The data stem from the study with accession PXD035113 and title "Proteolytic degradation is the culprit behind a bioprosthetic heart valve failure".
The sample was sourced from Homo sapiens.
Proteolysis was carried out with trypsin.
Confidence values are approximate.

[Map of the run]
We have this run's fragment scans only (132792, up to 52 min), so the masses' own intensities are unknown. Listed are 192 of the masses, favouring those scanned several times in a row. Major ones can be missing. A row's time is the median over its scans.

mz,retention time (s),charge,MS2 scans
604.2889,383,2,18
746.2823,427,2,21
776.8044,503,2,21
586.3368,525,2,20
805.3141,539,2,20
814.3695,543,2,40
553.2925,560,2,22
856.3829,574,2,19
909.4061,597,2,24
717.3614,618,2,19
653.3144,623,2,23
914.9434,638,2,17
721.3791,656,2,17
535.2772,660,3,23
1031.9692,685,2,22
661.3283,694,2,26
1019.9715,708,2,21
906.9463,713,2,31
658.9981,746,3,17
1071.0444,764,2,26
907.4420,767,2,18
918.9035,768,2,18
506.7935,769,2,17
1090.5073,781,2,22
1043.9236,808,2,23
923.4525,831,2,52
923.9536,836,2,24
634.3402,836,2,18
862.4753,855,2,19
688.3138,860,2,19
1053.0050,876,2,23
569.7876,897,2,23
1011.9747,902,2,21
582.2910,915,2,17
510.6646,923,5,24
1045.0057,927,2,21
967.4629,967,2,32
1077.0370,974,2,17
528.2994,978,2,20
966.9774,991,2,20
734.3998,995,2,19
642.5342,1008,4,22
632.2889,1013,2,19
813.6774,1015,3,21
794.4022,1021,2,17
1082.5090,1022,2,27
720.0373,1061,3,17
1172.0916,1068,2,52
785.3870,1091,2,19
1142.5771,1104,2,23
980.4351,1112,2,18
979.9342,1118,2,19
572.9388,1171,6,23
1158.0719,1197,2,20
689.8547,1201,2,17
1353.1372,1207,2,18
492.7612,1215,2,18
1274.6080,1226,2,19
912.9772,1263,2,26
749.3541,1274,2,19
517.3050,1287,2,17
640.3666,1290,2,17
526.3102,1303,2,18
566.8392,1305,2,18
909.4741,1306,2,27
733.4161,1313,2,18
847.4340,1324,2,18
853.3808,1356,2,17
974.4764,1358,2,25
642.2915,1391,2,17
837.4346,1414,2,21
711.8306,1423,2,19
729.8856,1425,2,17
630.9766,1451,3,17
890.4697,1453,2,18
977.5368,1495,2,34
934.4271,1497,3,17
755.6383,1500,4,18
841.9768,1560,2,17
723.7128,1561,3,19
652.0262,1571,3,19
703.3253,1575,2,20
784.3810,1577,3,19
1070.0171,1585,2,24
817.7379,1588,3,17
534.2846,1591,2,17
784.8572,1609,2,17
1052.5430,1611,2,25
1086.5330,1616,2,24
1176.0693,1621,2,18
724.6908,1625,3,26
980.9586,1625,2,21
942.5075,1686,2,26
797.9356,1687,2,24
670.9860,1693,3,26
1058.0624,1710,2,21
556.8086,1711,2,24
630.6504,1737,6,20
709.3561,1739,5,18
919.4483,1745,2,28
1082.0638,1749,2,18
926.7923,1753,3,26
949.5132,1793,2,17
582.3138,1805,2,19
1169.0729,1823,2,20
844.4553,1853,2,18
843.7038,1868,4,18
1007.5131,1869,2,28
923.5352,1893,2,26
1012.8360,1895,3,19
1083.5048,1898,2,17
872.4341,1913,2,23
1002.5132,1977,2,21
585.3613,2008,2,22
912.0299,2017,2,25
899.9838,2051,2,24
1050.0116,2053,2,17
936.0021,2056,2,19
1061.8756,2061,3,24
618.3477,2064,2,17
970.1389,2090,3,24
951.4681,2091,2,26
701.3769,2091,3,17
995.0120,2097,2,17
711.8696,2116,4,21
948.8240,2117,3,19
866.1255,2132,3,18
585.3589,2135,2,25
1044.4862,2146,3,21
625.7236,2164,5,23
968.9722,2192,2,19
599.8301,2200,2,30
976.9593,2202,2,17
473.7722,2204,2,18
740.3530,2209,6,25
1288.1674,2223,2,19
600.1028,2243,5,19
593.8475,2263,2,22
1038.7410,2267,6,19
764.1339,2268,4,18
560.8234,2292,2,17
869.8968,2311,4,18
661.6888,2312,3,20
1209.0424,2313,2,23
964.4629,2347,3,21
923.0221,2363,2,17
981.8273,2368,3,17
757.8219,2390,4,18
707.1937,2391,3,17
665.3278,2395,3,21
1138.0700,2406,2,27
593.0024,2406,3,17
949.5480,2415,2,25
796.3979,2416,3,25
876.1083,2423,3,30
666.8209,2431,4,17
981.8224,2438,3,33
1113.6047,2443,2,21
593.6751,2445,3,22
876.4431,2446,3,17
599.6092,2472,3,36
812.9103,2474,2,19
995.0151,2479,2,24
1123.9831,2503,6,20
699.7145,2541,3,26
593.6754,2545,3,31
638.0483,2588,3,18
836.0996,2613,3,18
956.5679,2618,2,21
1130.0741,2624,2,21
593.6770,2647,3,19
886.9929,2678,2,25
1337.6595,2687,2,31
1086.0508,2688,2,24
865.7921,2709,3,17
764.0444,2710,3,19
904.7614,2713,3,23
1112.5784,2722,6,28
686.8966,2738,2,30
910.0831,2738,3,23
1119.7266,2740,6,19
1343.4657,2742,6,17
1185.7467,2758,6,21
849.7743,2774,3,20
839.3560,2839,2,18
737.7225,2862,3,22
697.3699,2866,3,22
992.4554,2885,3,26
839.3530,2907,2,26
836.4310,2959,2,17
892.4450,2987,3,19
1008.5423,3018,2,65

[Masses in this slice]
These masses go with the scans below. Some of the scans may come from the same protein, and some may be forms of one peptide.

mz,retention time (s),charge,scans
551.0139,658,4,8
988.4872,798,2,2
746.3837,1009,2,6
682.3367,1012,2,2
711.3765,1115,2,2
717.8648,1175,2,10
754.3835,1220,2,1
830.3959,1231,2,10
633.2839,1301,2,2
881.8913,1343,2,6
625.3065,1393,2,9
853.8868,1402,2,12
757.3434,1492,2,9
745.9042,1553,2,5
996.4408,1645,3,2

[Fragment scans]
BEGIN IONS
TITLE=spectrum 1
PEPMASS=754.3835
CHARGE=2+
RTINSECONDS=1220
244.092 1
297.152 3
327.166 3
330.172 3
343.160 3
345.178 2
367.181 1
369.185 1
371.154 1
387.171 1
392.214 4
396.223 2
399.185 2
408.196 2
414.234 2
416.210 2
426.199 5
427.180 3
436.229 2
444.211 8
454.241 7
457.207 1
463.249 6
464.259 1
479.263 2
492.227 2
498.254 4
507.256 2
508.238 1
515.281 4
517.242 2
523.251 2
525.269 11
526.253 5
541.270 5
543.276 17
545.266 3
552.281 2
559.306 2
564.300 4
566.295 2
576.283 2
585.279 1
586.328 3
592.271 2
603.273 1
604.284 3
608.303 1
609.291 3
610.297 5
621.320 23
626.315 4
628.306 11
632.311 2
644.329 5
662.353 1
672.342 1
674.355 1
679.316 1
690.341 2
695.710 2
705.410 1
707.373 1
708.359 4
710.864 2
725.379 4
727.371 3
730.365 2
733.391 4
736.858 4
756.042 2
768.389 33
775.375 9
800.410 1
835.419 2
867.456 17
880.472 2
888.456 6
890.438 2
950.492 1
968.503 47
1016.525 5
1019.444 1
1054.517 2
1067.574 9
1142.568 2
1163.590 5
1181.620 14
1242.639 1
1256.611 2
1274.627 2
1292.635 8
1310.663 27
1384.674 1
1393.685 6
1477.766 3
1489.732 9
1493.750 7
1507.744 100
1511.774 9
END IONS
Assignment: SKEFQLFSSP[Oxidation]HGK (0.30) / SKEFQLFSSPH[Oxidation]GK (0.05)
Positional isomers that this scan does not fully resolve.
Source protein: Serotransferrin (TF, P02787), if the peptide is right
Peaks accounted for (best match): b3-H2O at 327.166, b3 at 345.178, y4-H2O at 436.229, y4 at 454.241, y5 at 541.270, b5-NH3 at 603.273, y6-H2O at 610.297, y6 at 628.306, y12++ at 710.864, b6 at 733.391, y7 at 775.375, b7 at 880.472, y8 at 888.456, y9 at 1016.525, b9 at 1054.517, y10 at 1163.590, y11-H2O at 1274.627, y11 at 1292.635

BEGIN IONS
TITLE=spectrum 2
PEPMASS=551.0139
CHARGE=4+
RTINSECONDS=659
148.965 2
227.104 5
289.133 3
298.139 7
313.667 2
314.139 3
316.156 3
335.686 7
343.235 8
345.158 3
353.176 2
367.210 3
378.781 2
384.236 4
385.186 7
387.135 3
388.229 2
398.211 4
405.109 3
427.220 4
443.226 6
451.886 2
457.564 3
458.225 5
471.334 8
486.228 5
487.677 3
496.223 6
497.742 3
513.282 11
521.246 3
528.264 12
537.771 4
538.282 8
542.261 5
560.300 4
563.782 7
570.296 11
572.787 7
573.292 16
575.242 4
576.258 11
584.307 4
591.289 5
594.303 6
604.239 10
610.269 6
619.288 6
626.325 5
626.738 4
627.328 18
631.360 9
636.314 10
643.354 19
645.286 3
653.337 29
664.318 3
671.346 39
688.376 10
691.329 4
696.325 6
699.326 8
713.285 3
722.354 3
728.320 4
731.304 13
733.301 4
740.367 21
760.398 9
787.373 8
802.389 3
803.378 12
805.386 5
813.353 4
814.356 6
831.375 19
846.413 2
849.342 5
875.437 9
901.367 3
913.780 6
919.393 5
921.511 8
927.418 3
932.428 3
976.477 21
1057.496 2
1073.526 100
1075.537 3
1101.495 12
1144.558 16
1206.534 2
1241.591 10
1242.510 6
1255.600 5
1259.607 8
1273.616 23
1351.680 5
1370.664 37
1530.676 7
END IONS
Assignment: NLREGTC[Carbamidomethyl]PEAPTDEC[Carbamidomethyl]KPVK (0.99)
Source protein: Serotransferrin (TF, P02787)
Peaks accounted for: int(PE) at 227.104, int(C[Carbamidomethyl]K) at 289.133, int(PEA) at 298.139, y3 at 343.235, b3-NH3 at 367.210, b3 at 384.236, int(C[Carbamidomethyl]PE) at 387.135, int(DEC[Carbamidomethyl]) at 405.109, y12+++ at 457.564, y4 at 471.334, b4 at 513.282, y9-H2O++ at 528.264, y10-H2O++ at 563.782, b5 at 570.296, y10++ at 572.787, y5 at 631.360, a6 at 643.354, b6-H2O at 653.337, b6 at 671.346, y18+++ at 696.325, int(PTDEC[Carbamidomethyl]K) at 731.304, y6 at 760.398, a7 at 803.378, b7-H2O at 813.353, b7-NH3 at 814.356, b7 at 831.375, y7 at 875.437, y8 at 976.477, y9 at 1073.526, y10 at 1144.558, y11-H2O at 1255.600, y11 at 1273.616, y12 at 1370.664, y13 at 1530.676

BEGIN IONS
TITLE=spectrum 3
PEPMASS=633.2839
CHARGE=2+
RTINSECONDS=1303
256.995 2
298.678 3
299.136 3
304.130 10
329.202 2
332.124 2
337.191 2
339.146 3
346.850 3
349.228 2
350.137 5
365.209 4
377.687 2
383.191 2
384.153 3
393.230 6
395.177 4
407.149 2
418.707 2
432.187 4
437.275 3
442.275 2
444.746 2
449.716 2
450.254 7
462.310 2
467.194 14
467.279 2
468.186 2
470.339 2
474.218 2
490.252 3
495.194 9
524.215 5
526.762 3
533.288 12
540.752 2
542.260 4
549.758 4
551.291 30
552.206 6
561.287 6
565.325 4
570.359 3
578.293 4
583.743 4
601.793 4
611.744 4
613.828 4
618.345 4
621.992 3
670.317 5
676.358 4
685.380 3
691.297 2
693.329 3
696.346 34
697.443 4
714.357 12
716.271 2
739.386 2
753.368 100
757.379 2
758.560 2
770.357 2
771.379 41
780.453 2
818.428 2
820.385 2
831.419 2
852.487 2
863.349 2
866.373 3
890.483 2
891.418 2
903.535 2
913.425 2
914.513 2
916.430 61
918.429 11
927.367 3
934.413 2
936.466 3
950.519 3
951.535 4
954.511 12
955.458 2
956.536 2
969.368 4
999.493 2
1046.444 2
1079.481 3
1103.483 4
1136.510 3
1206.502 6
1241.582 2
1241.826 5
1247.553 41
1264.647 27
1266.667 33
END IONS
Assignment: no reliable match

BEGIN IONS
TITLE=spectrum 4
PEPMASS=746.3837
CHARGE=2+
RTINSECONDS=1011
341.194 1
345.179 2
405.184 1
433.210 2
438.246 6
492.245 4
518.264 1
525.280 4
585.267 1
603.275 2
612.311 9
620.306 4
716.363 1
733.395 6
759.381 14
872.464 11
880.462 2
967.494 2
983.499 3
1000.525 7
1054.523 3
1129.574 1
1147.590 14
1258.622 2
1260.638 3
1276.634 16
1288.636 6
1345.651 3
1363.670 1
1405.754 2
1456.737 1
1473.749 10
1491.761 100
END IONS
Assignment: SKEFQLFSSPHGK (0.99)
Source protein: Serotransferrin (TF, P02787)
Peaks accounted for: y3 at 341.194, b3 at 345.179, y4 at 438.246, b4 at 492.245, int(EFQL) at 518.264, y5 at 525.280, b5-NH3 at 603.275, y6 at 612.311, b5 at 620.306, b6-NH3 at 716.363, b6 at 733.395, y7 at 759.381, y8 at 872.464, b7 at 880.462, b8 at 967.494, y9-NH3 at 983.499, y9 at 1000.525, b9 at 1054.523, y10-H2O at 1129.574, y10 at 1147.590, y11-H2O at 1258.622, a11 at 1260.638, y11 at 1276.634, b11 at 1288.636, b12 at 1345.651, parent at 1491.761

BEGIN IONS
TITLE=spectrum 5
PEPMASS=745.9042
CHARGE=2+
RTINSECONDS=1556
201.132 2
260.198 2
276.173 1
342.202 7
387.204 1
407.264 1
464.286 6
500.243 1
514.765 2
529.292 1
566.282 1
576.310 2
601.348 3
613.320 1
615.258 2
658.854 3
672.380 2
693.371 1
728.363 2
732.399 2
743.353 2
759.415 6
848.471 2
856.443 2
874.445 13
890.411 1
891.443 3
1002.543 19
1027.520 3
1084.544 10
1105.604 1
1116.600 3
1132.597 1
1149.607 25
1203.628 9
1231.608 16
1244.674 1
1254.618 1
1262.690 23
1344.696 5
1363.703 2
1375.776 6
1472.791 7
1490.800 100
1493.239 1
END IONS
Assignment: DLLFKDSAHGFLK (0.99)
Source protein: Serotransferrin (TF, P02787)
Peaks accounted for: y2 at 260.198, int(FK) at 276.173, b3 at 342.202, y3 at 407.264, y4 at 464.286, y5 at 601.348, y6 at 672.380, b6 at 732.399, y7 at 759.415, y8-H2O at 856.443, y8 at 874.445, y9 at 1002.543, b9 at 1027.520, b10 at 1084.544, y10-NH3 at 1132.597, y10 at 1149.607, b11 at 1231.608, y11-H2O at 1244.674, y11 at 1262.690, b12 at 1344.696, y12 at 1375.776, parent at 1490.800

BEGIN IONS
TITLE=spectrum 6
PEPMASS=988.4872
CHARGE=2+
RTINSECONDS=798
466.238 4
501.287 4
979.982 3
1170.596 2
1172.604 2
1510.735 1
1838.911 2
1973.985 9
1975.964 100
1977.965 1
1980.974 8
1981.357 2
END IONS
Assignment: HQTVPQN[Deamidated]TGGKNPDPWAK (0.40) / HQTVPQ[Deamidated]NTGGKNPDPWAK (0.15)
Positional isomers that this scan does not fully resolve.
Source protein: Serotransferrin (TF, P02787), if the peptide is right
Peaks accounted for (best match): b4 at 466.238, y4 at 501.287, parent-NH3++ at 979.982, y11 at 1170.596, y14 at 1510.735, y17 at 1838.911, parent at 1975.964

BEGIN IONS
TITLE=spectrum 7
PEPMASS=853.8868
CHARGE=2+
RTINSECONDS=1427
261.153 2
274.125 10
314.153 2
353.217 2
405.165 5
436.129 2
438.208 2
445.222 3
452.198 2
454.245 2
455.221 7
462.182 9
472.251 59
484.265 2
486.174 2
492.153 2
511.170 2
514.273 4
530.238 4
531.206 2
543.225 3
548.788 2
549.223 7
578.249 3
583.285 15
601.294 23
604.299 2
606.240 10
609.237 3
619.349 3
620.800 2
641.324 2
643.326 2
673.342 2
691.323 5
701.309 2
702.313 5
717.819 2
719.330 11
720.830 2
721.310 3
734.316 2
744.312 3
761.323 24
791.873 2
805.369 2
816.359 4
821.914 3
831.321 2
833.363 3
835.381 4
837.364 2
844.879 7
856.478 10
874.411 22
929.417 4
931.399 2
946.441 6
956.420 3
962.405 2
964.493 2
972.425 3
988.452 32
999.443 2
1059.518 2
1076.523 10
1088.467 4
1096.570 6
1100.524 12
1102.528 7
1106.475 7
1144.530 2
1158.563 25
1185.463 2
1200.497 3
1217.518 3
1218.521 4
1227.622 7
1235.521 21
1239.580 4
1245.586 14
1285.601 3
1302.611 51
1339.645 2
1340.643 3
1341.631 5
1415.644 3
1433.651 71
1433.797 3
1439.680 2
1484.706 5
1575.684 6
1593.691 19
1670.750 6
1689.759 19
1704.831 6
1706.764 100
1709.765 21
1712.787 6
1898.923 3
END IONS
Assignment: LC[Carbamidomethyl]MGSGLNLC[Carbamidomethyl]EPNNK (0.99)
Source protein: Serotransferrin (TF, P02787)
Peaks accounted for: y2 at 261.153, b2 at 274.125, b3 at 405.165, int(C[Carbamidomethyl]MGS) at 436.129, y4-NH3 at 455.221, b4 at 462.182, y4 at 472.251, b5-H2O at 531.206, b5 at 549.223, y5-H2O at 583.285, y5 at 601.294, b6 at 606.240, a7 at 691.323, b7-H2O at 701.309, b7 at 719.330, y6-NH3 at 744.312, y6 at 761.323, a8 at 805.369, b8 at 833.363, parent-H2O++ at 844.879, y7 at 874.411, b9-NH3 at 929.417, b9 at 946.441, y8 at 988.452, b10-H2O at 1088.467, b10 at 1106.475, y10 at 1158.563, b11-H2O at 1217.518, b11-H2O 13C at 1218.521, b11 at 1235.521, y11 at 1245.586, y12-NH3 at 1285.601, y12 at 1302.611, y13-H2O at 1415.644, y13 at 1433.651, y14-H2O at 1575.684, y14 at 1593.691, parent at 1706.764

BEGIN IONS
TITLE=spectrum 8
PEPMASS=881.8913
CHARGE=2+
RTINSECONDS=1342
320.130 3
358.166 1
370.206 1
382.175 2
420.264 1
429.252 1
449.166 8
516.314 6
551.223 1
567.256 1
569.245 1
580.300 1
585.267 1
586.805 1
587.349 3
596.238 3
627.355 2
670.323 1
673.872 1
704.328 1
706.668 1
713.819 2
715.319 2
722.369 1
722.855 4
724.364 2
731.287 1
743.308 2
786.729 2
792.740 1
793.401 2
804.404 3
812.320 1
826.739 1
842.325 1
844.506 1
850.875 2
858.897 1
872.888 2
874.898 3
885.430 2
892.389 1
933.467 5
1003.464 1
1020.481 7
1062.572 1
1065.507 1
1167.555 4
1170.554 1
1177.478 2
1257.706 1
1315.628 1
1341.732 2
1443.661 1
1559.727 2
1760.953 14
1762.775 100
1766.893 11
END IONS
Assignment: [Carbamidomethyl]-FDEFFSEGC[Carbamidomethyl]APGSKK (0.65) / FD[Carbamidomethyl]EFFSEGC[Carbamidomethyl]APGSKK (0.10)
Positional isomers that this scan does not fully resolve.
Source protein: Serotransferrin (TF, P02787), if the peptide is right
Peaks accounted for (best match): b2 at 320.130, b3 at 449.166, y5 at 516.314, y6 at 587.349, b4 at 596.238, y13-NH3++ at 713.819, b5 at 743.308, y8 at 804.404, b6-H2O at 812.320, parent-H2O++ at 872.888, y10-NH3 at 1003.464, y10 at 1020.481, y11 at 1167.555, y13 at 1443.661, parent at 1762.775

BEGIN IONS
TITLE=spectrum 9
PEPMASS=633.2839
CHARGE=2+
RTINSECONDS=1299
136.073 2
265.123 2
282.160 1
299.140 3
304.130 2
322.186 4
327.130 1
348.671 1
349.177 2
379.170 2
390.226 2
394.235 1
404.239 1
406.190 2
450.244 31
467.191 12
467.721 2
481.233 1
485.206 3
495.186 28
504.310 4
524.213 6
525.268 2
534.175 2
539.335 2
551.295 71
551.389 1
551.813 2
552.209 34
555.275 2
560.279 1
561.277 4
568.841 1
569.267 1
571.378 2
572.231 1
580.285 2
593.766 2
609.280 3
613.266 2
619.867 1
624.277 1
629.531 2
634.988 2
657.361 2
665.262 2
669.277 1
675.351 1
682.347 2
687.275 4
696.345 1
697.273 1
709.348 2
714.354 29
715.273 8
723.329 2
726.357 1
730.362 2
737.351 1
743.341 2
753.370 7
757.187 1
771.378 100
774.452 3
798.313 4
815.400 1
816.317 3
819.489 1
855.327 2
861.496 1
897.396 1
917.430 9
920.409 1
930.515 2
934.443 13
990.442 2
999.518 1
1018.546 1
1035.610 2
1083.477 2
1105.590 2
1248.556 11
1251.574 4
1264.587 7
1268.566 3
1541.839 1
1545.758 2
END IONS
Assignment: [Glu->pyro-Glu]-EGYYGYTGAFR (0.75)
Source protein: Serotransferrin (TF, P02787), if the peptide is right
Peaks accounted for: Imm-Y at 136.073, a3 at 304.130, y2 at 322.186, y6-H2O++ at 348.671, y4 at 450.244, a4 at 467.191, y8++ at 467.721, b4 at 495.186, a5 at 524.213, y5 at 551.295, b5 at 552.209, parent-H2O++ at 624.277, a6 at 687.275, y6-H2O at 696.345, y6 at 714.354, b6 at 715.273, y7-H2O at 753.370, y7 at 771.378, b7-H2O at 798.313, b7 at 816.317, b8-H2O at 855.327, y8 at 934.443

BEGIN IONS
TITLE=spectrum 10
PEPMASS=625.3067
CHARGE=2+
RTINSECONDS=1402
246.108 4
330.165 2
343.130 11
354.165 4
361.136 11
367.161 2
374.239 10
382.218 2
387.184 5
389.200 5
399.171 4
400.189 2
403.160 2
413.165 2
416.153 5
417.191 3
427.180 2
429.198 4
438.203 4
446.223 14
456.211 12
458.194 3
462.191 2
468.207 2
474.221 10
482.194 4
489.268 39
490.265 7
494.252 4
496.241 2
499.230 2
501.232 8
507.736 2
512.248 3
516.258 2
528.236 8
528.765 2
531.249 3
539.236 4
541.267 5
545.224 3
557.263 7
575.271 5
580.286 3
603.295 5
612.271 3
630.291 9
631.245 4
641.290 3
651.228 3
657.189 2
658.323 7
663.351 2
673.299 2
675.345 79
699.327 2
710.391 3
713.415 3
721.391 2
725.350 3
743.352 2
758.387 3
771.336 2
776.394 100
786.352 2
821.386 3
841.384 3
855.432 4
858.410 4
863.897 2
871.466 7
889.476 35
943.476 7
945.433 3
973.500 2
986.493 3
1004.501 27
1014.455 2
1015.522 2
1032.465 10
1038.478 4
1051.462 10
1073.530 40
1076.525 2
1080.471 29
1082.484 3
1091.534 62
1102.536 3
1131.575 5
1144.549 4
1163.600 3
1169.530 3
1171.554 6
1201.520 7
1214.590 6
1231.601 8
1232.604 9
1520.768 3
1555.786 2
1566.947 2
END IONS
Assignment: SASDLTWDNLK (0.99)
Source protein: Serotransferrin (TF, P02787)
Peaks accounted for: b3 at 246.108, int(DLT) at 330.165, b4 at 361.136, y3 at 374.239, int(ASDL) at 387.184, int(TWD) at 403.160, int(WDN) at 416.153, a5 at 446.223, b5-H2O at 456.211, b5 at 474.221, y4 at 489.268, b6-H2O at 557.263, b6 at 575.271, y5-NH3 at 658.323, y5 at 675.345, y6-H2O at 758.387, y6 at 776.394, y7-H2O at 871.466, y7 at 889.476, y8-H2O at 986.493, y8 at 1004.501, y9-H2O at 1073.530, y9 at 1091.534, y10-H2O at 1144.549

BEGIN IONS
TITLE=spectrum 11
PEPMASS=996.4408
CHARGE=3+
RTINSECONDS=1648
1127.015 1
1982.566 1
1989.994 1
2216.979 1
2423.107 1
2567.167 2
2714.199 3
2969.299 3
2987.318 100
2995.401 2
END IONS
Assignment: LC[Carbamidomethyl]M[Oxidation]GSGLNLC[Carbamidomethyl]EPNNKEGYYGYTGAFR (0.60)
Source protein: Serotransferrin (TF, P02787), if the peptide is right
Peaks accounted for: y19++ at 1127.015, b19 at 2216.979, y21 at 2423.107, y23 at 2567.167, y24 at 2714.199, parent at 2987.318

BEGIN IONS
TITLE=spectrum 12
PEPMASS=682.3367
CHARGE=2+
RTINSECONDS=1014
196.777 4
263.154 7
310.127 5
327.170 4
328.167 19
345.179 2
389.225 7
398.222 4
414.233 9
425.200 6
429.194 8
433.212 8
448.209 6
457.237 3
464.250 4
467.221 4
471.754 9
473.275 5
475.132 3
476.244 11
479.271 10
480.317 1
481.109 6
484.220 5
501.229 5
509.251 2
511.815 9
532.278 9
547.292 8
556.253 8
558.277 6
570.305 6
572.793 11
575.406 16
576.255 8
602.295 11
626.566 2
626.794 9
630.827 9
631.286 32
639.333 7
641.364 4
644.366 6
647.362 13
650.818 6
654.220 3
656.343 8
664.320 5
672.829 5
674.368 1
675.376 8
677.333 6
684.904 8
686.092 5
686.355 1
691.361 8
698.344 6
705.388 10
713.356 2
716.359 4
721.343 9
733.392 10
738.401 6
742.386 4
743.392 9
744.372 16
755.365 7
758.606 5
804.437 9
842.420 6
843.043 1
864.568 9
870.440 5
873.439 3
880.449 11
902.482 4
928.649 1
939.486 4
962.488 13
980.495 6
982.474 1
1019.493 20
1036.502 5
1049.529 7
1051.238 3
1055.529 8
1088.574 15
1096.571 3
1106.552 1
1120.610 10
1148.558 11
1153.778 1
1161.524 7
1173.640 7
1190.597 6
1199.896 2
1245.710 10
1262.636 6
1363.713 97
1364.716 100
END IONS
Compared with scan 4, this peptide measures about 128.09 Da lighter. Shared peaks include scan 4's b3, b6 and b7. Moved by the same mass: scan 4's y6 to 484.220 (y5 here), y7 to 631.286 (y6 here), y8 to 744.372 (y7 here), y10 to 1019.493 (y9 here), y11 to 1148.558 (y10 here).
Assignment: SKEFQLFSSPHG (0.70)
Source protein: Serotransferrin (TF, P02787), if the peptide is right
Peaks accounted for: b3-H2O at 327.170, b3 at 345.179, y5 at 484.220, b5-H2O at 602.295, y6 at 631.286, b6-NH3 at 716.359, b6 at 733.392, y7 at 744.372, b7 at 880.449, y9 at 1019.493, b9-H2O at 1036.502, y10 at 1148.558

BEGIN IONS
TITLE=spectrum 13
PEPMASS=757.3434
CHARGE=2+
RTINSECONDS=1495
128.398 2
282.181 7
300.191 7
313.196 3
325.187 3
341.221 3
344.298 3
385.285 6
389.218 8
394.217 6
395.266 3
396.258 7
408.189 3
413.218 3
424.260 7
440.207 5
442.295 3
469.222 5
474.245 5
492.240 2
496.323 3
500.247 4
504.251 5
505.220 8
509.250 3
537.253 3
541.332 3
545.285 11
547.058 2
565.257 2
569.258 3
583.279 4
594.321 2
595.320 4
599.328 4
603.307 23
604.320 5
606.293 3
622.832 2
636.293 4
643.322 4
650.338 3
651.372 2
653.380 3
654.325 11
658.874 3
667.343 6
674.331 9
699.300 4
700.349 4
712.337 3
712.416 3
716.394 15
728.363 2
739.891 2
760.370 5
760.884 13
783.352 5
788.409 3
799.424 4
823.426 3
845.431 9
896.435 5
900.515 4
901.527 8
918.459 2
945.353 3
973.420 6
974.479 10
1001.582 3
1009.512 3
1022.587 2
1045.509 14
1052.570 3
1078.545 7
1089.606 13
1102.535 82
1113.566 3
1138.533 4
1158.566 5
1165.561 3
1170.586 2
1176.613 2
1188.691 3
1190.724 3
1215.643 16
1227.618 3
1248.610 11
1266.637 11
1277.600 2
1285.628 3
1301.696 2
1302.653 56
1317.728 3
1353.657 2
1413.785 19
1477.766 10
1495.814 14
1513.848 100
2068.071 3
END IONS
Assignment: C[Carbamidomethyl]STSS[Dehydrated]LLEAC[Carbamidomethyl]TFR (0.35)
Source protein: Serotransferrin (TF, P02787), if the peptide is right
Peaks accounted for: y7-NH3++ at 440.207, y4-H2O at 565.257, y10++ at 583.279, y5-H2O at 636.293, y6 at 783.352, y7 at 896.435, y8 at 1009.512, y9 at 1078.545, y10 at 1165.561, y11-H2O at 1248.610, y11 at 1266.637, y12 at 1353.657

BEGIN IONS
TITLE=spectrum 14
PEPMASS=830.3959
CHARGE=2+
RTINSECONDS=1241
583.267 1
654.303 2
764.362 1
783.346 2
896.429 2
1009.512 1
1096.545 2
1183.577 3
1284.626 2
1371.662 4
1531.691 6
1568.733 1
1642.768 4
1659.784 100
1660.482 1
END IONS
Assignment: KC[Carbamidomethyl]STSSLLEAC[Carbamidomethyl]TFR (0.99)
Source protein: Serotransferrin (TF, P02787)
Peaks accounted for: y4 at 583.267, y5 at 654.303, b7 at 764.362, y6 at 783.346, y7 at 896.429, y8 at 1009.512, y9 at 1096.545, y10 at 1183.577, y11 at 1284.626, y12 at 1371.662, y13 at 1531.691, parent at 1659.784

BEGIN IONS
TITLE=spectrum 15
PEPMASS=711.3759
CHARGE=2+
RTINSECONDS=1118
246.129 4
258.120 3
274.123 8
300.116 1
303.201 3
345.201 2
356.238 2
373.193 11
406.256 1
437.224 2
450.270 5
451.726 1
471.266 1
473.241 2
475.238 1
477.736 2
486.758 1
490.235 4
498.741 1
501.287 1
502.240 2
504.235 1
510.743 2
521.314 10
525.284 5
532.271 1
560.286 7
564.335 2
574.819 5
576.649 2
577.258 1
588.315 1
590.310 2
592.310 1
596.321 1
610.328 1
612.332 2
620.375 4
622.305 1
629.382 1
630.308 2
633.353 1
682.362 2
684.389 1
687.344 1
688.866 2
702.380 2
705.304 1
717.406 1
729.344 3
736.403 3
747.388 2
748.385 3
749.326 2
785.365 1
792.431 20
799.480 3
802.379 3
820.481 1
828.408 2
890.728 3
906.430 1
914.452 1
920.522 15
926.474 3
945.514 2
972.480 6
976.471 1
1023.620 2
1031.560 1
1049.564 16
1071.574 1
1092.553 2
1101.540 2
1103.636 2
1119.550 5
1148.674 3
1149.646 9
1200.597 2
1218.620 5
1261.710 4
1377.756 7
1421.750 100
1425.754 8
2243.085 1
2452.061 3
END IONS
Assignment: unidentified

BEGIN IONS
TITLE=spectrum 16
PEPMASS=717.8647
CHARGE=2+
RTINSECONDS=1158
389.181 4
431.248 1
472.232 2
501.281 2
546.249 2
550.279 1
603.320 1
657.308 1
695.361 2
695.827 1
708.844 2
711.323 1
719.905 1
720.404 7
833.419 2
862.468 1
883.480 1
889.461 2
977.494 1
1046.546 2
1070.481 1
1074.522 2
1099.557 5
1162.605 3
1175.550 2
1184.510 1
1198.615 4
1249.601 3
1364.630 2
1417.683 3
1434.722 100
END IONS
Assignment: K[Carbamidomethyl]SASDLTWDNLK (0.20) / PYQYPALTPEQK (0.20) / [Carbamidomethyl]-KSASDLTWDNLK (0.15)
Source protein: Serotransferrin (TF, P02787), if the peptide is right
Peaks accounted for (best match): y4-NH3 at 472.232, b5 at 546.249, y7 at 889.461, y9-NH3 at 1074.522, b10 at 1175.550, y11 at 1249.601, parent at 1434.722

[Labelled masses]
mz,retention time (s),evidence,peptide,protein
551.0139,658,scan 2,NLREGTC[Carbamidomethyl]PEAPTDEC[Carbamidomethyl]KPVK,TF
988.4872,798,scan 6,HQTVPQN[Deamidated]TGGKNPDPWAK (only a guess),"TF, if the peptide is right"
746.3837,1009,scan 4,SKEFQLFSSPHGK,TF
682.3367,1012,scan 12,SKEFQLFSSPHG (uncertain),"TF, if the peptide is right"
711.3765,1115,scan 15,unassigned,-
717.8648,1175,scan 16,K[Carbamidomethyl]SASDLTWDNLK (only a guess),"TF, if the peptide is right"
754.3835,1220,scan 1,SKEFQLFSSP[Oxidation]HGK (only a guess),"TF, if the peptide is right"
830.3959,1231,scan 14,KC[Carbamidomethyl]STSSLLEAC[Carbamidomethyl]TFR,TF
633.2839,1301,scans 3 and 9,[Glu->pyro-Glu]-EGYYGYTGAFR (uncertain),"TF, if the peptide is right"
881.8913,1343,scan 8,[Carbamidomethyl]-FDEFFSEGC[Carbamidomethyl]APGSKK (uncertain),"TF, if the peptide is right"
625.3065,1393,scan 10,SASDLTWDNLK,TF
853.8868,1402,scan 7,LC[Carbamidomethyl]MGSGLNLC[Carbamidomethyl]EPNNK,TF
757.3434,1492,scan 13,C[Carbamidomethyl]STSS[Dehydrated]LLEAC[Carbamidomethyl]TFR (only a guess),"TF, if the peptide is right"
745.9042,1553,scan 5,DLLFKDSAHGFLK,TF
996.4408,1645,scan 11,LC[Carbamidomethyl]M[Oxidation]GSGLNLC[Carbamidomethyl]EPNNKEGYYGYTGAFR (uncertain),"TF, if the peptide is right"

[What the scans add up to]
- Scans 2, 4, 5, 7, 10 and 14: 6 peptides of Serotransferrin (TF, P02787). These scans cover residues 298-323, 344-362, 454-464, 516-530 and 683-696 of its 698 residues. Scans 1, 6, 8, 9, 11, 12, 13 and 16 may belong here too.